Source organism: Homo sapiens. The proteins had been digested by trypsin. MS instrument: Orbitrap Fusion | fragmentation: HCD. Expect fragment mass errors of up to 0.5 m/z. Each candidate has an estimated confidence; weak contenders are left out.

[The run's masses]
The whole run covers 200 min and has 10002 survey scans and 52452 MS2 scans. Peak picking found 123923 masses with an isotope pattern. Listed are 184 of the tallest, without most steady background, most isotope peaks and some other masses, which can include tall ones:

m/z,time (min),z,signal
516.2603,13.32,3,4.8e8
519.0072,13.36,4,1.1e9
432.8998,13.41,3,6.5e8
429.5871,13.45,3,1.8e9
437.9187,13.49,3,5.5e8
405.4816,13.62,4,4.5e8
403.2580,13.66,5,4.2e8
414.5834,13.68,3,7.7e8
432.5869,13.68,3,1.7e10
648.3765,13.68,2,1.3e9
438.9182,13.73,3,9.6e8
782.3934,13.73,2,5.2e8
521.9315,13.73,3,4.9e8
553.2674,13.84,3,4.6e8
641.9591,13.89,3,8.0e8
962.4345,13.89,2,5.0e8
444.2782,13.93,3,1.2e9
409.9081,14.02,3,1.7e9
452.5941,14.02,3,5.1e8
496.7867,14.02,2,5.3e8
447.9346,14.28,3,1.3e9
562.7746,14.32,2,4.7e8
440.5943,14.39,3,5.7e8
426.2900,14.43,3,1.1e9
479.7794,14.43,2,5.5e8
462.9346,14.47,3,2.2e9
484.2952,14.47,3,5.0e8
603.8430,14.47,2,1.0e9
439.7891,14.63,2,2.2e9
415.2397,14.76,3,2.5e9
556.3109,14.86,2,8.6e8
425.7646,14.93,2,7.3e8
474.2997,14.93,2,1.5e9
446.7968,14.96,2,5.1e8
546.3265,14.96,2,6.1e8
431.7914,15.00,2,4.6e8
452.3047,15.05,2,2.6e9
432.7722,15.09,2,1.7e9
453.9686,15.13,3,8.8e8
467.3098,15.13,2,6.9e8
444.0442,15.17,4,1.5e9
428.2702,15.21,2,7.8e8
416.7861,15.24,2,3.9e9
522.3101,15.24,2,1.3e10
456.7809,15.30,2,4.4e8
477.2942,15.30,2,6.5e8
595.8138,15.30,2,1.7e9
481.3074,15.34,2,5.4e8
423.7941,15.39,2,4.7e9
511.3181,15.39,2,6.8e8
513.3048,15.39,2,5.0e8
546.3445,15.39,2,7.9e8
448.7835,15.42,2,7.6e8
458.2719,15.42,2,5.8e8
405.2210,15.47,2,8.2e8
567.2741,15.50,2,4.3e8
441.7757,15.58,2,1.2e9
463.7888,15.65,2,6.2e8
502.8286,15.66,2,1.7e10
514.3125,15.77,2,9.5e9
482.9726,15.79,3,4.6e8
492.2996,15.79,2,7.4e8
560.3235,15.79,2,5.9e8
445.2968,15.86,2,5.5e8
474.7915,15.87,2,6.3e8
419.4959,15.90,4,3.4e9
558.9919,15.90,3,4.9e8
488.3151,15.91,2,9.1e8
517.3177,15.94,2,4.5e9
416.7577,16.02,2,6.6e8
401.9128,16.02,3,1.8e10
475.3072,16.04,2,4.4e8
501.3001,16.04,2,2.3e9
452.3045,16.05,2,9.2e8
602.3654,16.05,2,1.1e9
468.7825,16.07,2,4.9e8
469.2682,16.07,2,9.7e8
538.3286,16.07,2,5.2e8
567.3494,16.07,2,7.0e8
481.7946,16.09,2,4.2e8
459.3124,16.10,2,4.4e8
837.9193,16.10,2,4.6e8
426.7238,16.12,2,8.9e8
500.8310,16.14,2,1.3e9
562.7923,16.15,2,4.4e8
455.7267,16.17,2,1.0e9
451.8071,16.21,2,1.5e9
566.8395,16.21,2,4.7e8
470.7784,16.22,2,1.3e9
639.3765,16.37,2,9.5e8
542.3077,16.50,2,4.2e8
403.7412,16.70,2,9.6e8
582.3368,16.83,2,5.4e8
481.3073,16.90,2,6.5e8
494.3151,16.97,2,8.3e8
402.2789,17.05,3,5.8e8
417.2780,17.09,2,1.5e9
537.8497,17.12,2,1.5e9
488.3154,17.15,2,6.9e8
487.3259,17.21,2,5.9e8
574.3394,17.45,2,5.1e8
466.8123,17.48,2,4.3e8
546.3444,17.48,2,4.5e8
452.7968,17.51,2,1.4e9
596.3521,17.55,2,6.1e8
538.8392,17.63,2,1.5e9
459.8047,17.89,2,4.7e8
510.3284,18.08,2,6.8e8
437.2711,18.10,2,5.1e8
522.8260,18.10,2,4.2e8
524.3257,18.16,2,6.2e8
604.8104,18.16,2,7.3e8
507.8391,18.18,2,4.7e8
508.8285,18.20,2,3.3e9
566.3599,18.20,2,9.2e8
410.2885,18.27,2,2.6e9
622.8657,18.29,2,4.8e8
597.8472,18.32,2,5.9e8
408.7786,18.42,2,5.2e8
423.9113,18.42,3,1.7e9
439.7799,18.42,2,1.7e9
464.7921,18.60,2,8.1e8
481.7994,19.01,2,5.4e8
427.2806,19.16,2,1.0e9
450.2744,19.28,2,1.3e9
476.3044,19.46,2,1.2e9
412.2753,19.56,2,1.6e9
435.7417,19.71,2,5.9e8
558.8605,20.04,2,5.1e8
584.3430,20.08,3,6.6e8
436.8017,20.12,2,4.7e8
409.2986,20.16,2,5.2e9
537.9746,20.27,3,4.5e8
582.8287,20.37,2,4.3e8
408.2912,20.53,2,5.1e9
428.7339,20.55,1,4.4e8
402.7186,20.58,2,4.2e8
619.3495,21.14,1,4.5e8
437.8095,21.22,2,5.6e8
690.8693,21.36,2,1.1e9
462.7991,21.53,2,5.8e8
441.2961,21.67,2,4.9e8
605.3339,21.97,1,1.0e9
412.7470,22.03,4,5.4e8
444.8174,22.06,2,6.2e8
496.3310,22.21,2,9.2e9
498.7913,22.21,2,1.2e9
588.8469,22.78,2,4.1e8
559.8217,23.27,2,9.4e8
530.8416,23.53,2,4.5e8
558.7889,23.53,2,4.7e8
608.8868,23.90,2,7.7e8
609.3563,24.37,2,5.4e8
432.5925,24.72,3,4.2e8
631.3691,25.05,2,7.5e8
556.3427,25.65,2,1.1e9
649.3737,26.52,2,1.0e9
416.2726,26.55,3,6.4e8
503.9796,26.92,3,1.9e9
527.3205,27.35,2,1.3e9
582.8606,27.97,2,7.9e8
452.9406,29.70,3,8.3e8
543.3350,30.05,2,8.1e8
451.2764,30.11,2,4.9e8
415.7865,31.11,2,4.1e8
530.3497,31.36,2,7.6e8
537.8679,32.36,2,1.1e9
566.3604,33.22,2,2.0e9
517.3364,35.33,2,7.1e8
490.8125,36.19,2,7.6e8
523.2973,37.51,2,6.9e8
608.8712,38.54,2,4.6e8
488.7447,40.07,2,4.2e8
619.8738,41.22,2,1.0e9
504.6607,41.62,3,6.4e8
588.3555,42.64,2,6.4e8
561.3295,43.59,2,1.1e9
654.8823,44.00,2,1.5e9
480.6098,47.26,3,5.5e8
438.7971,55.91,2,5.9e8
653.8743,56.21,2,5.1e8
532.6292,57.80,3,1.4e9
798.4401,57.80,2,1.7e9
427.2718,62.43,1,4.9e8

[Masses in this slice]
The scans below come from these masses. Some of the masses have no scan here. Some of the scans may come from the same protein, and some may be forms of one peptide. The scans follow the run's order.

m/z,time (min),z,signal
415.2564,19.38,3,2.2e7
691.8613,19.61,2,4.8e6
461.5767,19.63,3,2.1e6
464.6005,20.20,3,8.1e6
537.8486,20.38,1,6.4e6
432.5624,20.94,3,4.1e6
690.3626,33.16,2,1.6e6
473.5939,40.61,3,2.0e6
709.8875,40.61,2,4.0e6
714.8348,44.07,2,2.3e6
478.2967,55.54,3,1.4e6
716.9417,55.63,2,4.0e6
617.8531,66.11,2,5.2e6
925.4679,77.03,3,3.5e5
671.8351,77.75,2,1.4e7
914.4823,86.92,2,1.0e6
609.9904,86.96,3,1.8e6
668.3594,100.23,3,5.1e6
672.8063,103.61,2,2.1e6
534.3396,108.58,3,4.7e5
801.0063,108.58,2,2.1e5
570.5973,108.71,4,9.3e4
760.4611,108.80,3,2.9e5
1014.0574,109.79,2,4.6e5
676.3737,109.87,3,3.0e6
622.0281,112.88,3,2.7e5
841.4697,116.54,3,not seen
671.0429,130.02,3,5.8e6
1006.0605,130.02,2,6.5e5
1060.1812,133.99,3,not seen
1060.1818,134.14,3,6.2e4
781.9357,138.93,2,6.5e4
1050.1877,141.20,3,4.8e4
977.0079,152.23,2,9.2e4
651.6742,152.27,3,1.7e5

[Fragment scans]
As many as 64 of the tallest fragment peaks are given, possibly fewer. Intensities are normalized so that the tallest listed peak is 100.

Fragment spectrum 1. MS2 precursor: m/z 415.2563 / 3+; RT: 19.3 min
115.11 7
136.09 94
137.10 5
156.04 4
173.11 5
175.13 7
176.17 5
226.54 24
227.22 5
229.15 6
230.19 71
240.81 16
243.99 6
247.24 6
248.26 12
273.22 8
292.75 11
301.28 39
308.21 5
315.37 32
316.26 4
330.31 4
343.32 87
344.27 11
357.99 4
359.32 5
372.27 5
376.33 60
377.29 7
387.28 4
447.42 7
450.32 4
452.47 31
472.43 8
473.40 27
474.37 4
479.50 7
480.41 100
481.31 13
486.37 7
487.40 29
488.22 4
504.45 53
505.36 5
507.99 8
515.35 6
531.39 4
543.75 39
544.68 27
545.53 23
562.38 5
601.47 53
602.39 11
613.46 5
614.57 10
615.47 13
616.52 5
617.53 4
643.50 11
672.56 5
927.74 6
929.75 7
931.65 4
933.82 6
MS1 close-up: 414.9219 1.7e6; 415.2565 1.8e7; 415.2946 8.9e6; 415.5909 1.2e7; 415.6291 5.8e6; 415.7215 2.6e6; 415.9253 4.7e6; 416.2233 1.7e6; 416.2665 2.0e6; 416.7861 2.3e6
Best candidate: (+229.16)-AADQRPK(+229.16)
Probability correct: 0.99
Fragment annotation:
mz,ion
376.33,y1
473.40,y2
472.43,y6²⁺
301.28,b1
372.27,b2
487.40,b3
615.47,b4
308.21,b4²⁺
359.32,y1-NH3
273.22,a1
315.37,y6³⁺ or y3²⁺
474.37,y2 iso1
488.22,b3 iso1
616.52,b4 iso1

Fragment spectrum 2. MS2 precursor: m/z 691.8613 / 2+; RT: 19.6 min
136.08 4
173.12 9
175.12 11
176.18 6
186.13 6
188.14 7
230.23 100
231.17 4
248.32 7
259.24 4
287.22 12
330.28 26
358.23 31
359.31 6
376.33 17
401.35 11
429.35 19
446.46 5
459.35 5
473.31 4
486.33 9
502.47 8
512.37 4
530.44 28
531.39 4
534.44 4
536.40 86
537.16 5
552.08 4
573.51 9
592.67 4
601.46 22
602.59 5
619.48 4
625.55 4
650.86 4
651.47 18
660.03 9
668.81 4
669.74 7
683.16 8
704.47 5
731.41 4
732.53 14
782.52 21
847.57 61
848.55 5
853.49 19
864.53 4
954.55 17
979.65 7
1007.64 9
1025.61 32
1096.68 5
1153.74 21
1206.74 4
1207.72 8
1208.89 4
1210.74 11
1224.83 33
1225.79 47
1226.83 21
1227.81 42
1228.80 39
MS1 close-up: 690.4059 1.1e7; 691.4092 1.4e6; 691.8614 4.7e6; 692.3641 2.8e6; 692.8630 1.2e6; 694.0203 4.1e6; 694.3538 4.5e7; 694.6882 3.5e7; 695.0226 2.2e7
Best candidate: (+229.16)-GAATAMDC(+57.02)K(+229.16)
Probability correct: 0.99
Fragment annotation:
mz,ion
376.33,y1
536.40,y2
651.47,y3
782.52,y4
853.49,y5
954.55,y6
1025.61,y7
1096.68,y8
287.22,b1
358.23,b2
429.35,b3
530.44,b4
601.46,b5
732.53,b6
847.57,b7
1007.64,b8
512.37,b4-H2O
259.24,a1
330.28,a2
401.35,a3
704.47,a6
683.16,prec-H2O²⁺
531.39,b4 iso1
602.59,b5 iso1
848.55,b7 iso1

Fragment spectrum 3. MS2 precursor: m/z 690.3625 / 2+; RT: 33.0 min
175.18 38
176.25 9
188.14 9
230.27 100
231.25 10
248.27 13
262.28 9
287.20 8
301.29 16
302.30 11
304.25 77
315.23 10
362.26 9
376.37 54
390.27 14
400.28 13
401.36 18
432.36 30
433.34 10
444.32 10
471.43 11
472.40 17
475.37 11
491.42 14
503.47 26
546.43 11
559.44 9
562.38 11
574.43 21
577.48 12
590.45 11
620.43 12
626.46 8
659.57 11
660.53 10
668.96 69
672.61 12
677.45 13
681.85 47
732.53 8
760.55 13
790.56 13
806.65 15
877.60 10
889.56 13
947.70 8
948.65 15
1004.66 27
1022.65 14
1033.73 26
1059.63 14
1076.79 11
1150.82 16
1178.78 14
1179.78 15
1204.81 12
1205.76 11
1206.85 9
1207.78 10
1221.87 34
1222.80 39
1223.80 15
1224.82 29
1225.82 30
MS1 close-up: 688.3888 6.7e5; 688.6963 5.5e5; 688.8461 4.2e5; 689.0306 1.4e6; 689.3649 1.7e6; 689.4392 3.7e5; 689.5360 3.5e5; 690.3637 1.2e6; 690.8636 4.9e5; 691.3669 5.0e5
Best candidate: (+229.16)-SDAAWEDK(+229.16)
Probability correct: 0.99
Fragment annotation:
mz,ion
376.37,y1
491.42,y2
620.43,y3
806.65,y4
877.60,y5
948.65,y6
432.36,b2
503.47,b3
574.43,b4
760.55,b5
889.56,b6
1004.66,b7
475.37,a3
546.43,a4
732.53,a5
681.85,prec-H2O²⁺
433.34,b2 iso1

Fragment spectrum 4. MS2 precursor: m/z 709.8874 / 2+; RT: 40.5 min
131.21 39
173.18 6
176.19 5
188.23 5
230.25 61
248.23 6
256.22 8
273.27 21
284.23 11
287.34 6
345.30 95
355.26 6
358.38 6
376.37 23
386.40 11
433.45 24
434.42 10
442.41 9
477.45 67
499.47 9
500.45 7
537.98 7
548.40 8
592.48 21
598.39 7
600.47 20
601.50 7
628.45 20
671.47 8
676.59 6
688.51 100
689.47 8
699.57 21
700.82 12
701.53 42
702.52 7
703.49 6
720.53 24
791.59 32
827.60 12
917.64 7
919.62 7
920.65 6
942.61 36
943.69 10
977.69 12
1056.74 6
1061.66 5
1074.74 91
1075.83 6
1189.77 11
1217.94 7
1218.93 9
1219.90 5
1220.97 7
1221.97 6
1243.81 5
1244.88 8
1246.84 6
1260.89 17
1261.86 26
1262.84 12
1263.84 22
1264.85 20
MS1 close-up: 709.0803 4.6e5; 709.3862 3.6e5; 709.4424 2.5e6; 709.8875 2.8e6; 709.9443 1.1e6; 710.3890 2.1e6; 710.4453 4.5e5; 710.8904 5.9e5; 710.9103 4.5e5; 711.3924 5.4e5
Best candidate: (+229.16)-DPWAQDTK(+229.16)
Probability correct: 0.99
Fragment annotation:
mz,ion
376.37,y1
477.45,y2
592.48,y3
720.53,y4
791.59,y5
977.69,y6
1074.74,y7
537.98,y7²⁺
345.30,b1
442.41,b2
628.45,b3
699.57,b4
827.60,b5
942.61,b6
358.38,y1-H2O
1056.74,y7-H2O
600.47,a3
671.47,a4
943.69,b6 iso1
1075.83,y7 iso1

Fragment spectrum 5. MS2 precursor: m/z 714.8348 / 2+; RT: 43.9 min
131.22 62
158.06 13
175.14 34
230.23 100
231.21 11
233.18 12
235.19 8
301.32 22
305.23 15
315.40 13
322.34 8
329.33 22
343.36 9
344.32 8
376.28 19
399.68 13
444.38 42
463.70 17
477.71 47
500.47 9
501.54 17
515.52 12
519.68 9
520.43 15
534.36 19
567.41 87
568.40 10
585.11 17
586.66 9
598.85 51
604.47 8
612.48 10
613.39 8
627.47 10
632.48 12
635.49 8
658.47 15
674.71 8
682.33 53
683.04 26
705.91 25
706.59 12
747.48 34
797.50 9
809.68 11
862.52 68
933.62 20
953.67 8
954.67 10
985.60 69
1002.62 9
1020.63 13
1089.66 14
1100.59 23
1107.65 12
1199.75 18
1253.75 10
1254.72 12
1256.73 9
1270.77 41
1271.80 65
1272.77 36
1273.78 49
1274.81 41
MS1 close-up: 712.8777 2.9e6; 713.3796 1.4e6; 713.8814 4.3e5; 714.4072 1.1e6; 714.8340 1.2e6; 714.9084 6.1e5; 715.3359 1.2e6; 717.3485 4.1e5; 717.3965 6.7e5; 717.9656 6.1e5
Best candidate: (+229.16)-VDGMDDASSFR
Probability correct: 0.99
Fragment annotation:
mz,ion
175.14,y1
322.34,y2
567.41,y5
682.33,y6
797.50,y7
985.60,y9
1100.59,y10
329.33,b1
444.38,b2
501.54,b3
632.48,b4
747.48,b5
862.52,b6
933.62,b7
1020.63,b8
1107.65,b9
1254.72,b10
305.23,y2-NH3
1002.62,b8-H2O
1089.66,b9-H2O
301.32,a1
604.47,a4
705.91,prec-H2O²⁺
568.40,y5 iso1

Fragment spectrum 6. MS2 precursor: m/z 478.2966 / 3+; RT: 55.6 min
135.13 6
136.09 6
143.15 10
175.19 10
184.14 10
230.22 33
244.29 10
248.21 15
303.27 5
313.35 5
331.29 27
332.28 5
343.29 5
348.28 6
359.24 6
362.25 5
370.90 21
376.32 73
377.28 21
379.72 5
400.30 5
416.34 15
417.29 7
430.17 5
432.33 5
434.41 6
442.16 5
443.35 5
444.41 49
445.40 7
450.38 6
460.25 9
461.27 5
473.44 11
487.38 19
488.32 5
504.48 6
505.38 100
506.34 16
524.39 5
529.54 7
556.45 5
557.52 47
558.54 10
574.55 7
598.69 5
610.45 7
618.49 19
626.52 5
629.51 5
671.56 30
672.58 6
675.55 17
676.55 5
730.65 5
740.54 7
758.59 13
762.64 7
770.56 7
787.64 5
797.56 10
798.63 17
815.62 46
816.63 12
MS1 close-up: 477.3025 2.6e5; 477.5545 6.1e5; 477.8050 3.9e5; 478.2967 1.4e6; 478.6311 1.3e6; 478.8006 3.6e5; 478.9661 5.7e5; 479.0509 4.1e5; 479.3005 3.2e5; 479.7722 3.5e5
Best candidate: (+229.16)-TLLNSGLEK(+229.16)
Probability correct: 0.99
Fragment annotation:
mz,ion
376.32,y1
505.38,y2
618.49,y3
675.55,y4
762.64,y5
331.29,b1
444.41,b2
557.52,b3
671.56,b4
758.59,b5
815.62,b6
487.38,y2-H2O
740.54,b5-H2O
370.90,b5-H2O²⁺
797.56,b6-H2O
303.27,a1
416.34,a2
377.28,y1 iso1
445.40,b2 iso1
488.32,y2-H2O iso1
506.34,y2 iso1
558.54,b3 iso1
672.58,b4 iso1
676.55,y4 iso1
816.63,b6 iso1

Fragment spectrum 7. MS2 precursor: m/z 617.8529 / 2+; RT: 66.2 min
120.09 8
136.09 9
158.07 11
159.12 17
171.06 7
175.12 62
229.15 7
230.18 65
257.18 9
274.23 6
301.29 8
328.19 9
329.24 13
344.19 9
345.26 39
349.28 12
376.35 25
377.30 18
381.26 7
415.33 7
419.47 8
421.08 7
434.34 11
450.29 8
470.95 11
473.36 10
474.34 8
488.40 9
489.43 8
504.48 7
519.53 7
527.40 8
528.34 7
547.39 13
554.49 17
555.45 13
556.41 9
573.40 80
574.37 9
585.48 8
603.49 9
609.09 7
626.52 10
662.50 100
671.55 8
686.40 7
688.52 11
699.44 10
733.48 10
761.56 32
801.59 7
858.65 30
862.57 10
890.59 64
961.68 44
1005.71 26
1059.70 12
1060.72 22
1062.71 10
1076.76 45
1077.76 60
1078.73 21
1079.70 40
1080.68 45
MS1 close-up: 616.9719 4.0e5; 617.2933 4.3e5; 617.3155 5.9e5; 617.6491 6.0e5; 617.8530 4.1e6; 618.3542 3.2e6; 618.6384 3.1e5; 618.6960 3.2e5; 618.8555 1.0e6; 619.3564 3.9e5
Best candidate: (+229.16)-FGLDVEAVR
Probability correct: 0.99
Fragment annotation:
mz,ion
175.12,y1
274.23,y2
345.26,y3
474.34,y4
573.40,y5
688.52,y6
801.59,y7
858.65,y8
377.30,b1
434.34,b2
547.39,b3
662.50,b4
761.56,b5
890.59,b6
961.68,b7
1060.72,b8
257.18,y2-NH3
349.28,a1
519.53,a3
862.57,a6
609.09,prec-H2O²⁺
120.09,F immonium
574.37,y5 iso1

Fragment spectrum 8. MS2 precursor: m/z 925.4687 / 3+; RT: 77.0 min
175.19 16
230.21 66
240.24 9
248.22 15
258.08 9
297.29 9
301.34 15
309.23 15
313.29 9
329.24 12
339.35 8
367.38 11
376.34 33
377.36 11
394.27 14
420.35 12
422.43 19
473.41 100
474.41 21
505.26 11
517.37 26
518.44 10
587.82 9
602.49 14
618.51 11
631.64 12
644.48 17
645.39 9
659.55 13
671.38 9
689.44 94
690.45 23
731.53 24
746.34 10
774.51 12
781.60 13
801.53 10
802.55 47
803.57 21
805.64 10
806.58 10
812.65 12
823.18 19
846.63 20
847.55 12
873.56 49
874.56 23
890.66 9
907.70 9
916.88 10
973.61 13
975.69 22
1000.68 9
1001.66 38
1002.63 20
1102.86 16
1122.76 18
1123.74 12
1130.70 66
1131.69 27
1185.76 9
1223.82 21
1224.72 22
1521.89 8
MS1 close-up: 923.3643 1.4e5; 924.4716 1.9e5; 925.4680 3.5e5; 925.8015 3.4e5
Best candidate: (+229.16)-ATDGDLAQEPGPGLTFEDSGNPK(+229.16)
Probability correct: 0.99
Fragment annotation:
mz,ion
376.34,y1
473.41,y2
644.48,y4
731.53,y5
846.63,y6
975.69,y7
1122.76,y8
1223.82,y9
746.34,y12²⁺
823.18,y14²⁺
301.34,b1
517.37,b3
689.44,b5
802.55,b6
873.56,b7
1001.66,b8
1130.70,b9
671.38,b5-H2O
973.61,a8
774.51,y13²⁺ or a6
377.36,y1 iso1
474.41,y2 iso1
518.44,b3 iso1
645.39,y4 iso1
690.45,b5 iso1
803.57,b6 iso1
847.55,y6 iso1
874.56,b7 iso1
1002.63,b8 iso1
1123.74,y8 iso1
1131.69,b9 iso1

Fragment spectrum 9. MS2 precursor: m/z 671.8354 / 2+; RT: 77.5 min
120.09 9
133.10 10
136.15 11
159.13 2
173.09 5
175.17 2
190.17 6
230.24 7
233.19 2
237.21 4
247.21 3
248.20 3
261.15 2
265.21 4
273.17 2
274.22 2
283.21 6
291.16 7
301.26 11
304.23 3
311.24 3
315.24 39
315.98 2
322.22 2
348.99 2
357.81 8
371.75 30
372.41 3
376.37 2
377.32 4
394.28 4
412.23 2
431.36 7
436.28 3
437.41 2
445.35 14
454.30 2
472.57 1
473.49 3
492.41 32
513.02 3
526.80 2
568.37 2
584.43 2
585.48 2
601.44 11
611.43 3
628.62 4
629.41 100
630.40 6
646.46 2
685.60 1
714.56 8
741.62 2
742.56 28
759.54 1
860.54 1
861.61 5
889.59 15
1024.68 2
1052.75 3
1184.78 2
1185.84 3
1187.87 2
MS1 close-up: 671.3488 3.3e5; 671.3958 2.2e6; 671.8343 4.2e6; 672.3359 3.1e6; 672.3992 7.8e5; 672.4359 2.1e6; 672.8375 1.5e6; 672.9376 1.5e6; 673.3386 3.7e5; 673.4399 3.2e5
Best candidate: (+229.16)-FDHIFYTGN
Probability correct: 0.99
Fragment annotation:
mz,ion
133.10,y1
190.17,y2
291.16,y3
377.32,b1
492.41,b2
629.41,b3
742.56,b4
371.75,b4²⁺
889.59,b5
445.35,b5²⁺
1052.75,b6
173.09,y2-NH3
436.28,y4-H2O
611.43,b3-H2O
861.61,a5
1024.68,a6
601.44,a3 or y5
714.56,y6 or a4
120.09,F immonium
136.15,Y immonium
630.40,b3 iso1

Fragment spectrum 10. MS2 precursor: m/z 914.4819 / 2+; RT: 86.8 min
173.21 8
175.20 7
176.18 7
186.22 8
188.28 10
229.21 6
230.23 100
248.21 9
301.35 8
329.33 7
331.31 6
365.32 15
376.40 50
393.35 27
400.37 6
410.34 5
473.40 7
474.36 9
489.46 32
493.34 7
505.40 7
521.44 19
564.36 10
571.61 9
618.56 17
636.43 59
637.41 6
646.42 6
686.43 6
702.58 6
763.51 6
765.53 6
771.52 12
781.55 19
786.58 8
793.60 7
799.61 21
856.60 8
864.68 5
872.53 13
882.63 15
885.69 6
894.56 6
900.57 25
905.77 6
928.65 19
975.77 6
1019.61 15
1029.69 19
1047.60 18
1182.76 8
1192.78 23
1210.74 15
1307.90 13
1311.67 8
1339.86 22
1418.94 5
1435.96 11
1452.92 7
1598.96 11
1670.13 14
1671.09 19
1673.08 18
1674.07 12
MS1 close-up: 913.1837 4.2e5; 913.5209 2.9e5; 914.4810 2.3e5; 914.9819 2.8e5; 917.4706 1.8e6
Best candidate: (+229.16)-YQDYTFYELK(+229.16)
Probability correct: 0.99
Fragment annotation:
mz,ion
376.40,y1
489.46,y2
618.56,y3
781.55,y4
928.65,y5
1029.69,y6
1192.78,y7
1307.90,y8
1435.96,y9
393.35,b1
521.44,b2
636.43,b3
799.61,b4
900.57,b5
1047.60,b6
1210.74,b7
1339.86,b8
1452.92,b9
763.51,y4-H2O
1418.94,y9-NH3
882.63,b5-H2O
365.32,a1
493.34,a2
771.52,a4
872.53,a5
1019.61,a6
1311.67,a8
905.77,prec-H2O²⁺
637.41,b3 iso1

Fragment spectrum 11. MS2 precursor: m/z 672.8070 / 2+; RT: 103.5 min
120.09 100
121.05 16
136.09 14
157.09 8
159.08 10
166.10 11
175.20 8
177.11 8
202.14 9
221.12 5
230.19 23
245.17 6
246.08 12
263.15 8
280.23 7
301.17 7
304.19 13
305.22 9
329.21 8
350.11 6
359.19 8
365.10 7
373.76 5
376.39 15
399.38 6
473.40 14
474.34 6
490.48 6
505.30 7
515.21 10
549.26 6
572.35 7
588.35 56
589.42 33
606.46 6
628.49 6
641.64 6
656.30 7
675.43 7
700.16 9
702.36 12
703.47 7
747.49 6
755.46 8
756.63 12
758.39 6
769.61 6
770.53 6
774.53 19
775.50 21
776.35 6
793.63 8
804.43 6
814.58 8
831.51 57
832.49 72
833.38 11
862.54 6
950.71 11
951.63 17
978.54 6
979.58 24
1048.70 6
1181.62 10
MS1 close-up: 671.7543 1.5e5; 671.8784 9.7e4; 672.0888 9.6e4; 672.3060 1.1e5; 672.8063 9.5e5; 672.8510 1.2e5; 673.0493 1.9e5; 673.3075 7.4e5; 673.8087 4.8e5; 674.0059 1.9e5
Best candidate: (+229.16)-ENDWGFSNF
Probability correct: 0.99
Fragment annotation:
mz,ion
166.10,y1
280.23,y2
359.19,b1
473.40,b2
588.35,b3
774.53,b4
831.51,b5
978.54,b6
263.15,y2-NH3
814.58,b5-NH3
1048.70,b7-NH3
120.09,F immonium
159.08,W immonium

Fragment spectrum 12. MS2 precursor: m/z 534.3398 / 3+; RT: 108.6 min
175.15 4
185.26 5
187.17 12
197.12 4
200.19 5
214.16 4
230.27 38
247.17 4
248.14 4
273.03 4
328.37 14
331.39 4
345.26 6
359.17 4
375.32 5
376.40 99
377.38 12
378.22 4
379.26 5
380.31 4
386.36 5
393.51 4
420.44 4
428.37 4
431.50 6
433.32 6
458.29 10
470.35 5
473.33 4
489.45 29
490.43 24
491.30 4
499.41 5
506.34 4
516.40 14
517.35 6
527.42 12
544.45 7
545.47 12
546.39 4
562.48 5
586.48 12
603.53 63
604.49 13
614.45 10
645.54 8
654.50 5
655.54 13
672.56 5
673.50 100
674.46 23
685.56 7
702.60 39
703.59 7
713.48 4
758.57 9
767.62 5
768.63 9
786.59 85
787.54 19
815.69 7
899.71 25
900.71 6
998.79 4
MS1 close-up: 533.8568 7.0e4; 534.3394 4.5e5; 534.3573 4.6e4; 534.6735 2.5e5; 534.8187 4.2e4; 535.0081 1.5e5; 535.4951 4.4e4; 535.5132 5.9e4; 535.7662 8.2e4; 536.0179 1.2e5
Best candidate: (+229.16)-DLSQILVNIK(+229.16)
Probability correct: 0.99
Fragment annotation:
mz,ion
376.40,y1
489.45,y2
603.53,y3
702.60,y4
815.69,y5
345.26,b1
458.29,b2
545.47,b3
673.50,b4
786.59,b5
899.71,b6
998.79,b7
586.48,y3-NH3
685.56,y4-NH3
527.42,b3-H2O
655.54,b4-H2O
768.63,b5-H2O
645.54,a4
377.38,y1 iso1
546.39,b3 iso1
604.49,y3 iso1
674.46,b4 iso1
703.59,y4 iso1
787.54,b5 iso1
900.71,b6 iso1

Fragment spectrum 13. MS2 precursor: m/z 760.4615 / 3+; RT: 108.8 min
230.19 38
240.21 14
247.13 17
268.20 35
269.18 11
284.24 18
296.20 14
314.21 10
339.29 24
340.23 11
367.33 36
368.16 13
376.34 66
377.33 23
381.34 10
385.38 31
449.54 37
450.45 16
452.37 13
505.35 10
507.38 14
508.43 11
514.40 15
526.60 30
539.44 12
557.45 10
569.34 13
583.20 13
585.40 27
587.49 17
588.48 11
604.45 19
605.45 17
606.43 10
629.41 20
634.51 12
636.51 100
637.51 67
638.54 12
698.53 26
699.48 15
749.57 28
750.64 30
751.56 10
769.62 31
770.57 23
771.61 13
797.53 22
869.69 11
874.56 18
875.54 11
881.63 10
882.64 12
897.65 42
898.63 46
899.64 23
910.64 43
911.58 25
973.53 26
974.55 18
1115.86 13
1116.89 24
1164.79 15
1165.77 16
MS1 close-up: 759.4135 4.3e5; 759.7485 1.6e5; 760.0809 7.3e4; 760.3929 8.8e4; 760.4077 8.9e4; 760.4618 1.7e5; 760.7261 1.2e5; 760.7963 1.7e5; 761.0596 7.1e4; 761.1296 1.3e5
Best candidate: (+229.16)-FHALAQPGLPGLVLPYK(+229.16)
Probability correct: 0.99
Fragment annotation:
mz,ion
376.34,y1
539.44,y2
636.51,y3
749.57,y4
1115.86,y8
514.40,b2
585.40,b3
698.53,b4
769.62,b5
385.38,b5²⁺
897.65,b6
449.54,b6²⁺
526.60,b8²⁺
1164.79,b9
583.20,b9²⁺
557.45,a3
699.48,b4 iso1

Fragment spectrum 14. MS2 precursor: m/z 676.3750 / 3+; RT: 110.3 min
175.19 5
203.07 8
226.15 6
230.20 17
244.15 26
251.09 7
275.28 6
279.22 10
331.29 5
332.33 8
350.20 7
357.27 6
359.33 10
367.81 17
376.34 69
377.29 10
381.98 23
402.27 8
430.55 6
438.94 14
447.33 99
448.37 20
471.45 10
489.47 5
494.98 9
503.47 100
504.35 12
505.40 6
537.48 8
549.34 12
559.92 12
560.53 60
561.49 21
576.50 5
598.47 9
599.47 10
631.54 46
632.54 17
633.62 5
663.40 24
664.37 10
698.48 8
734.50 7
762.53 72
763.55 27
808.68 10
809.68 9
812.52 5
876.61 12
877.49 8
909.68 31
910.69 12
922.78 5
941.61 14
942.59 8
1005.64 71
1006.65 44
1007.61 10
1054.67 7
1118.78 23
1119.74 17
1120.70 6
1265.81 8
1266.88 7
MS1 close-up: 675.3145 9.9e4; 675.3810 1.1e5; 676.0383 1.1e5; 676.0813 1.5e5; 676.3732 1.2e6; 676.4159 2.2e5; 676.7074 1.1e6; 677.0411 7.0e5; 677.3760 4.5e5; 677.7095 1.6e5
Best candidate: (+229.16)-TAM(+15.99)NVNEIFMAIAK(+229.16)
Probability correct: 0.85
Also possible: (+229.16)-TSMNVNEIFMAIAK(+229.16), probability 0.10
Fragment annotation, taking the likeliest candidate:
mz,ion
376.34,y1
447.33,y2
560.53,y3
631.54,y4
909.68,y6
576.50,y8²⁺
331.29,b1
402.27,b2
549.34,b3
275.28,b3²⁺
663.40,b4
332.33,b4²⁺
876.61,b6
438.94,b6²⁺
1005.64,b7
503.47,b7²⁺
1118.78,b8
559.92,b8²⁺
359.33,y1-NH3
381.98,y5²⁺ or b5²⁺
762.53,b5 or y5
377.29,y1 iso1
448.37,y2 iso1
561.49,y3 iso1
632.54,y4 iso1
664.37,b4 iso1
877.49,b6 iso1
910.69,y6 iso1
1006.65,b7 iso1
1119.74,b8 iso1

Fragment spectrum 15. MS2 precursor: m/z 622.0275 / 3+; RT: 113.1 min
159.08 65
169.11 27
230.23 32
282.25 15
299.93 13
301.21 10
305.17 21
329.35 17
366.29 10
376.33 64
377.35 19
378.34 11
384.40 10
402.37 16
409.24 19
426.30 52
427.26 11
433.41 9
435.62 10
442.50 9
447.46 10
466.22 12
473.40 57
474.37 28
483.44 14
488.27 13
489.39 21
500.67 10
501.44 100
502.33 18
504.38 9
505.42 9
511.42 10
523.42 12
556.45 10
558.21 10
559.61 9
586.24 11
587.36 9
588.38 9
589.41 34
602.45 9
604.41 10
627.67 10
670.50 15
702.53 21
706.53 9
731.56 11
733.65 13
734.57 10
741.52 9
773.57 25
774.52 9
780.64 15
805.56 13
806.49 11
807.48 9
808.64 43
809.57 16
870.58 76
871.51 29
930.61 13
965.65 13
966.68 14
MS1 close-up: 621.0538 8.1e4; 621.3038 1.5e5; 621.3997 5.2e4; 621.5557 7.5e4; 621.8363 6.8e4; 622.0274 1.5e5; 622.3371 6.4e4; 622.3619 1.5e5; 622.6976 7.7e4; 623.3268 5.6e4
Best candidate: (+229.16)-ATVPPLWPALYPPGR
Probability correct: 0.99
Fragment annotation:
mz,ion
329.35,y3
426.30,y4
589.41,y5
702.53,y6
773.57,y7
870.58,y8
301.21,b1
402.37,b2
501.44,b3
808.64,b6
384.40,b2-H2O
483.44,b3-H2O
473.40,a3
780.64,a6
159.08,W immonium
427.26,y4 iso1
502.33,b3 iso1
774.52,y7 iso1
809.57,b6 iso1
871.51,y8 iso1

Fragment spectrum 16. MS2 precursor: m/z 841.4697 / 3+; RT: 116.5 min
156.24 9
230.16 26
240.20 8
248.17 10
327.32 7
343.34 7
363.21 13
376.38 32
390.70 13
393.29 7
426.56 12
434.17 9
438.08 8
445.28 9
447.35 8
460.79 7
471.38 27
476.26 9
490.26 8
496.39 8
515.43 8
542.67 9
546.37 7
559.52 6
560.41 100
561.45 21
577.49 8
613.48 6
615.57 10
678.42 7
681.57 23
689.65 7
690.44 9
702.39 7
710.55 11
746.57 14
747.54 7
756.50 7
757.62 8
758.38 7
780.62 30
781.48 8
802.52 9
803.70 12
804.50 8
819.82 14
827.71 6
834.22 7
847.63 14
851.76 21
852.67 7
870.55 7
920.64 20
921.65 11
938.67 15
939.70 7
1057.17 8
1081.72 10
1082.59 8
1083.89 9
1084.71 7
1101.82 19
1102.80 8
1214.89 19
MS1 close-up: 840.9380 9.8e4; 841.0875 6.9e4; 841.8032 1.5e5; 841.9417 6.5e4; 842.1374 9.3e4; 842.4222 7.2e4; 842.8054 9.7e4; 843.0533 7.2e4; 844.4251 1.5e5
Best candidate: (+229.16)-LQPLVASYLC(+57.02)SDVTSVPSK(+229.16)
Probability correct: 0.99
Fragment annotation:
mz,ion
376.38,y1
560.41,y3
746.57,y5
847.63,y6
343.34,b1
471.38,b2
681.57,b4
780.62,b5
851.76,b6
426.56,b6²⁺
938.67,b7
1101.82,b8
1214.89,b9
827.71,y13-H2O²⁺
1081.72,y18-H2O²⁺
920.64,b7-H2O
561.45,y3 iso1
747.54,y5 iso1
781.48,b5 iso1
852.67,b6 iso1
939.70,b7 iso1
1102.80,b8 iso1

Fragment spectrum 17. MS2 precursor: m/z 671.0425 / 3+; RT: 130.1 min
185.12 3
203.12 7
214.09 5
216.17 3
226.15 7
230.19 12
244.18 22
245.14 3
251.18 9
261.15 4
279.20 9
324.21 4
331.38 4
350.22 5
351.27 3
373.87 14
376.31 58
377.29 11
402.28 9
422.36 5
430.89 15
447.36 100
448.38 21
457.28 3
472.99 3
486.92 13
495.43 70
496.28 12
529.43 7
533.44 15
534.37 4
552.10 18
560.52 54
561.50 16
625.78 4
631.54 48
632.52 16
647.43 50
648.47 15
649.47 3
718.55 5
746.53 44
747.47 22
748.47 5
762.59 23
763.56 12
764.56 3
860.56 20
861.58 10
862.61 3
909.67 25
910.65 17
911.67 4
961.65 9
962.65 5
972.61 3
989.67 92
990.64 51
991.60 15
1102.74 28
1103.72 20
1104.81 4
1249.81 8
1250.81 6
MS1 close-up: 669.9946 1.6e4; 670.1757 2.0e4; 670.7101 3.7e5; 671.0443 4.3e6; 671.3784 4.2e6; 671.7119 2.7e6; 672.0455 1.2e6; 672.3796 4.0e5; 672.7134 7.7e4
Against scan 14, the neutral mass is about 16.00 Da lighter. Recurring here: scan 14's b1, b2, y1, y2, y3, y4 and y6. Shifted by that mass, divided by the ion's charge: that scan's b3 to 533.44, b4 to 647.43, b6 to 860.56, b6²⁺ to 430.89, b7 to 989.67.
Best candidate: (+229.16)-TAMNVNEIFMAIAK(+229.16)
Probability correct: 0.99
Fragment annotation:
mz,ion
376.31,y1
447.36,y2
560.52,y3
631.54,y4
762.59,y5
909.67,y6
331.38,b1
402.28,b2
533.44,b3
647.43,b4
746.53,b5
373.87,b5²⁺
860.56,b6
430.89,b6²⁺
989.67,b7
495.43,b7²⁺
1102.74,b8
552.10,b8²⁺
1249.81,b9
972.61,b7-NH3
718.55,a5
377.29,y1 iso1
448.38,y2 iso1
534.37,b3 iso1
561.50,y3 iso1
632.52,y4 iso1
648.47,b4 iso1
747.47,b5 iso1
763.56,y5 iso1
861.58,b6 iso1
910.65,y6 iso1
990.64,b7 iso1
1103.72,b8 iso1
1250.81,b9 iso1

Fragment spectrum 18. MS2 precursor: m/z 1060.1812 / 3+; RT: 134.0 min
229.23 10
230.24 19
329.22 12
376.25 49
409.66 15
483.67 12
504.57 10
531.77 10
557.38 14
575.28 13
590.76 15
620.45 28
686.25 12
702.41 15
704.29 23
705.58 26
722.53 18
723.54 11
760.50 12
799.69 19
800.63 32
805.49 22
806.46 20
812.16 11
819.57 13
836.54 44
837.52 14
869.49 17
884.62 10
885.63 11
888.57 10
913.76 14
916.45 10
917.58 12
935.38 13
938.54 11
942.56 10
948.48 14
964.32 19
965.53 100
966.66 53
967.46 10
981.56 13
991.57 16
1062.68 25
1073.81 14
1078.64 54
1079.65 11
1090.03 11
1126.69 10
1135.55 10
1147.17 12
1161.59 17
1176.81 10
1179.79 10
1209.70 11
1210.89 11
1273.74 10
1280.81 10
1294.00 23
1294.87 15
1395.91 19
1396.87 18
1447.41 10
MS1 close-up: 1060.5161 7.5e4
Best candidate: (+229.16)-FQDSEEITNIELADAFEQM(+15.99)W(+31.99)QK(+229.16)
Probability correct: 0.90
Fragment annotation:
mz,ion
376.25,y1
504.57,y2
722.53,y3
869.49,y4
1126.69,y6
1273.74,y7
620.45,b3
836.54,b5
965.53,b6
1078.64,b7
1179.79,b8
948.48,b6-NH3
1161.59,b8-H2O
723.54,y3 iso1
837.52,b5 iso1
966.66,b6 iso1
1079.65,b7 iso1

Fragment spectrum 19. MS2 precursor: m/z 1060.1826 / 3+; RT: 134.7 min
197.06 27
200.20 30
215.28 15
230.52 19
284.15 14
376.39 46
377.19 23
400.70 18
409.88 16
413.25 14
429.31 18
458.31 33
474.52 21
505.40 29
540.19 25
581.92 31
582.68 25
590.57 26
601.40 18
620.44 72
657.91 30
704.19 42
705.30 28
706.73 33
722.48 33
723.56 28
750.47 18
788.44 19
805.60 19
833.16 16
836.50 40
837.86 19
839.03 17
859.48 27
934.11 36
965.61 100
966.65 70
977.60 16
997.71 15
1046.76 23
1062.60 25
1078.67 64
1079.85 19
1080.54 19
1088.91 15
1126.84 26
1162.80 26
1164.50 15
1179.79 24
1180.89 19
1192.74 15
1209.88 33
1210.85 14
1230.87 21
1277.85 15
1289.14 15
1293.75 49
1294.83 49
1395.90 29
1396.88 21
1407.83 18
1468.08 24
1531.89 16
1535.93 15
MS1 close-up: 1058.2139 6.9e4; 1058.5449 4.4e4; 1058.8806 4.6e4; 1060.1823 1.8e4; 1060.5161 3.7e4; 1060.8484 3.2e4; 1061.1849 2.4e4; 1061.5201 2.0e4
Same precursor as scan 18. Shared peaks include scan 18's b3, b5, b6, b7, b8, y1 and y3.
Best candidate: (+229.16)-FQDSEEITNIELADAFEQM(+15.99)W(+31.99)QK(+229.16)
Probability correct: 0.90
Fragment annotation:
mz,ion
376.39,y1
722.48,y3
997.71,y5
505.40,b2
620.44,b3
836.50,b5
965.61,b6
1078.67,b7
1179.79,b8
590.57,b8²⁺
1293.75,b9
704.19,b10²⁺
1535.93,b11
966.65,b6 iso1
1079.85,b7 iso1
1180.89,b8 iso1
1294.83,b9 iso1

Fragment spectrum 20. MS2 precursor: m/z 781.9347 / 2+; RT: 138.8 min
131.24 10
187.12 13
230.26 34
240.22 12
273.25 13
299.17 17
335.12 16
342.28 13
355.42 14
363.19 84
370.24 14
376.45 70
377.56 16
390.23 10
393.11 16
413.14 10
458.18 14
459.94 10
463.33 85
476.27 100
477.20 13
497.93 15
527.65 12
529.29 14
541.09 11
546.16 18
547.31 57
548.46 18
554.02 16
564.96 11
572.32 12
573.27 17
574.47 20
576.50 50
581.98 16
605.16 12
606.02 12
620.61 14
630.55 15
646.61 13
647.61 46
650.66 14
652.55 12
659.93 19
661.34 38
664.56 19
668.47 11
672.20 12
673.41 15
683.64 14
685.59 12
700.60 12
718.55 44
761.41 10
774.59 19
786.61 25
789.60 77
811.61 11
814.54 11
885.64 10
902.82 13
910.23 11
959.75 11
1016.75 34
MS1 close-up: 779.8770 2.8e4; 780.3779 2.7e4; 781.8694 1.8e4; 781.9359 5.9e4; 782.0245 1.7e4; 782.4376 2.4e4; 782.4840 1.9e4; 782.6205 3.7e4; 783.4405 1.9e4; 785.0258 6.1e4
Best candidate: (+229.16)-EMNGIEINGK(+229.16)
Probability correct: 0.55
Fragment annotation:
mz,ion
376.45,y1
547.31,y3
789.60,y5
902.82,y6
959.75,y7
661.34,b4
774.59,b5
1016.75,b7
576.50,a3
885.64,b6-H2O or y6-NH3
377.56,y1 iso1
548.46,y3 iso1

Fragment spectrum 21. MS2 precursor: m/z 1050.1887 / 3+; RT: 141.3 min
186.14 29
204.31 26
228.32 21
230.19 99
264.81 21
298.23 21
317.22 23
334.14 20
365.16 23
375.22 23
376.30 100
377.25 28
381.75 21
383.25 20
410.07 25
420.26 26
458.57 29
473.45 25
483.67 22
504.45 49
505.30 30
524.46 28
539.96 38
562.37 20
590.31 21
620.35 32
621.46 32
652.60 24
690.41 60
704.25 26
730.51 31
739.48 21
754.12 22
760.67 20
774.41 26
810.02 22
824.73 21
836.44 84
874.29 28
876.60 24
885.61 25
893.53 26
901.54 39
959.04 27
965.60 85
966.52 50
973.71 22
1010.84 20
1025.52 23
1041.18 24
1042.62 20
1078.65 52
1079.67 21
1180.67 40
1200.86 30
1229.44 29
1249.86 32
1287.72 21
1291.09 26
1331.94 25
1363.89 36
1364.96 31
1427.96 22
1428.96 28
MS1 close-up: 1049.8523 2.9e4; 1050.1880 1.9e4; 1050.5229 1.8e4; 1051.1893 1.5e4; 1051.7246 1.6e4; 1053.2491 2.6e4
Best candidate: (+229.16)-FQDSEEITNIELADAFEQM(+15.99)WQK(+229.16) isolated at M+2
Probability correct: 0.95
Also possible: (+229.16)-FQDSEEITNIELADAFEQ(+0.98)M(+15.99)WQK(+229.16) isolated at M+1, probability 0.05
Fragment annotation, taking the likeliest candidate:
mz,ion
376.30,y1
504.45,y2
690.41,y3
965.60,y5
621.46,y7²⁺
620.35,b3
836.44,b5
1078.65,b7
539.96,b7²⁺
1229.44,b19²⁺
966.52,y5 iso1
1079.67,b7 iso1

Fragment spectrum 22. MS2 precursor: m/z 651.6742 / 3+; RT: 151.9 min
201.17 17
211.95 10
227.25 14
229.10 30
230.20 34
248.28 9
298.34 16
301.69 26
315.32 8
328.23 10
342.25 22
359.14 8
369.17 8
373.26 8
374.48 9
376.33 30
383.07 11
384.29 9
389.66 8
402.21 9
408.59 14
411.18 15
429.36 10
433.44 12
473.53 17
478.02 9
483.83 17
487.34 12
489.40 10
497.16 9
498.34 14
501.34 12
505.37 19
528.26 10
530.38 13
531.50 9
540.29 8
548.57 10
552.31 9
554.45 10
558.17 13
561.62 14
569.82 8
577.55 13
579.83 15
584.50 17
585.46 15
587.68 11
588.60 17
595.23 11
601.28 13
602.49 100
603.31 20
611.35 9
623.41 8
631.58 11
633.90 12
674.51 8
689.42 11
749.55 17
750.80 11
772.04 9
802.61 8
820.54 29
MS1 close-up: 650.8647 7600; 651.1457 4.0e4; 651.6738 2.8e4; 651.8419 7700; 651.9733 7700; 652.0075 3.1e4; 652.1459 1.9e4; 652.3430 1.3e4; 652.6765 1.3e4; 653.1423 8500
Best candidate: (+42.01)-ADLSFIEDTVAFPEK(+229.16)
Probability correct: 0.99
Fragment annotation:
mz,ion
376.33,y1
505.37,y2
602.49,y3
749.55,y4
820.54,y5
229.10,b2
342.25,b3
487.34,y2-H2O
201.17,a2
689.42,b6 or y10²⁺
603.31,y3 iso1

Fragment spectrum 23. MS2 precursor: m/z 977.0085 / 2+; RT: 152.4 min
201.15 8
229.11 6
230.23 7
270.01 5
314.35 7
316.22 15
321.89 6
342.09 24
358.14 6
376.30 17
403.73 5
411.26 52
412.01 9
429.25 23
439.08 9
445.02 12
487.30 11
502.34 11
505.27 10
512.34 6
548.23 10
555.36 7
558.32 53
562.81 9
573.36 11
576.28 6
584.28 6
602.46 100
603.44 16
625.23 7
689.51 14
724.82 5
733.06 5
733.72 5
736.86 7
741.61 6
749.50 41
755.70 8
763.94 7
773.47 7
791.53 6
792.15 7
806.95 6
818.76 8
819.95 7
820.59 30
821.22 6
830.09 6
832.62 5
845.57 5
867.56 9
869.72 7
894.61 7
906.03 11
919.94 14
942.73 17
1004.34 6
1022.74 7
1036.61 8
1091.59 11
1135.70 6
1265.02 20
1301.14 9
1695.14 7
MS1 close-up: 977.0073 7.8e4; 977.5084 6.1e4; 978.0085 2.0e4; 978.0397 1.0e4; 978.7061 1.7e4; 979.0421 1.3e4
Same neutral mass as scan 22, at another charge. The peaks in common include that scan's b2, b3, y1, y2, y3, y4 and y5.
Best candidate: (+42.01)-ADLSFIEDTVAFPEK(+229.16)
Probability correct: 0.99
Fragment annotation:
mz,ion
376.30,y1
505.27,y2
602.46,y3
749.50,y4
820.59,y5
1135.70,y8
1265.02,y9
229.11,b2
342.09,b3
429.25,b4
576.28,b5
689.51,b6
487.30,y2-H2O
584.28,y3-H2O
411.26,b4-H2O
558.32,b5-H2O
201.15,a2
314.35,a3
548.23,a5
603.44,y3 iso1

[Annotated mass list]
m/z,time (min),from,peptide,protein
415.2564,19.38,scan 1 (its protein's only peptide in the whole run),(+229.16)-AADQRPK(+229.16),PHYKPL (rests on one peptide)
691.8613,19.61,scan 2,(+229.16)-GAATAMDC(+57.02)K(+229.16),CHAF1A
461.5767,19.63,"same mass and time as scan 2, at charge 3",(+229.16)-GAATAMDC(+57.02)K(+229.16),CHAF1A
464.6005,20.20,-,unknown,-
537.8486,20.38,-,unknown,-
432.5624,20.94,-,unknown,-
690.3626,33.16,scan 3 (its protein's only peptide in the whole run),(+229.16)-SDAAWEDK(+229.16),RAB5IF (rests on one peptide)
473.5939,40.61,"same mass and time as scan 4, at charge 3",(+229.16)-DPWAQDTK(+229.16),CHAF1A
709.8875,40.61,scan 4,(+229.16)-DPWAQDTK(+229.16),CHAF1A
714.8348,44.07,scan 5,(+229.16)-VDGMDDASSFR,MYO1A
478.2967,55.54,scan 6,(+229.16)-TLLNSGLEK(+229.16),SPATA20
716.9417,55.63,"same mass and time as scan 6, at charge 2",(+229.16)-TLLNSGLEK(+229.16),SPATA20
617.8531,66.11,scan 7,(+229.16)-FGLDVEAVR,SPATA20
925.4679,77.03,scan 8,(+229.16)-ATDGDLAQEPGPGLTFEDSGNPK(+229.16),TNRC18
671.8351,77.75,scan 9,(+229.16)-FDHIFYTGN,ALDH3A2
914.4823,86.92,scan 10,(+229.16)-YQDYTFYELK(+229.16),MYO1A
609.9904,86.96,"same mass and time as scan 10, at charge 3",(+229.16)-YQDYTFYELK(+229.16),MYO1A
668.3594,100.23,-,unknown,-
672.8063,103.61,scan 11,(+229.16)-ENDWGFSNF,USP7
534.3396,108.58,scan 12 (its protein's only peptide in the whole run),(+229.16)-DLSQILVNIK(+229.16),EPC1 (rests on one peptide)
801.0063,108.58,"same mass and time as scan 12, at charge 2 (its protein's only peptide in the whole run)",(+229.16)-DLSQILVNIK(+229.16),EPC1 (rests on one peptide)
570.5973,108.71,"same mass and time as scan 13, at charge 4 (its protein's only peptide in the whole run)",(+229.16)-FHALAQPGLPGLVLPYK(+229.16),CDT1 (rests on one peptide)
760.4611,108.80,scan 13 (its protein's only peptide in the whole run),(+229.16)-FHALAQPGLPGLVLPYK(+229.16),CDT1 (rests on one peptide)
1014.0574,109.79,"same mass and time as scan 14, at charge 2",(+229.16)-TAM(+15.99)NVNEIFMAIAK(+229.16),RAB5C
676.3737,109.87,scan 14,(+229.16)-TAM(+15.99)NVNEIFMAIAK(+229.16),RAB5C
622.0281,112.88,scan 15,(+229.16)-ATVPPLWPALYPPGR,TNRC18
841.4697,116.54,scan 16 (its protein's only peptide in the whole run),(+229.16)-LQPLVASYLC(+57.02)SDVTSVPSK(+229.16),KANSL1 (rests on one peptide)
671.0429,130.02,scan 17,(+229.16)-TAMNVNEIFMAIAK(+229.16),RAB5C
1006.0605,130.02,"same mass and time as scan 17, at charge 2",(+229.16)-TAMNVNEIFMAIAK(+229.16),RAB5C
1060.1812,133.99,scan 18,(+229.16)-FQDSEEITNIELADAFEQM(+15.99)W(+31.99)QK(+229.16),PIGK
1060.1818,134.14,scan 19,(+229.16)-FQDSEEITNIELADAFEQM(+15.99)W(+31.99)QK(+229.16),PIGK
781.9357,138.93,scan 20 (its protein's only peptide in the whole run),(+229.16)-EMNGIEINGK(+229.16) (uncertain),"RBM44, if the peptide is right (rests on one peptide)"
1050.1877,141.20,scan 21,(+229.16)-FQDSEEITNIELADAFEQM(+15.99)WQK(+229.16) isolated at M+2,PIGK
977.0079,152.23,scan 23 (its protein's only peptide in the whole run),(+42.01)-ADLSFIEDTVAFPEK(+229.16),CA8 (rests on one peptide)
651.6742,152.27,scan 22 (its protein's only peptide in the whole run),(+42.01)-ADLSFIEDTVAFPEK(+229.16),CA8 (rests on one peptide)

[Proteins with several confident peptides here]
- Scans 2 and 4: 2 peptides of Chromatin assembly factor 1 subunit A (CHAF1A, Q13111). These scans cover residues 14-22 and 585-592 of its 956 residues.
- Scans 5 and 10: 2 peptides of Unconventional myosin-Ia (MYO1A, Q9UBC5). These scans cover residues 65-74 and 235-245 of its 1043 residues.
- Scans 6 and 7: 2 peptides of Spermatogenesis-associated protein 20 (SPATA20, Q8TB22). These scans cover residues 470-487 of its 786 residues.
- Scans 8 and 15: 2 peptides of Trinucleotide repeat-containing gene 18 protein (TNRC18, O15417). These scans cover residues 876-890 and 2520-2542 of its 2968 residues.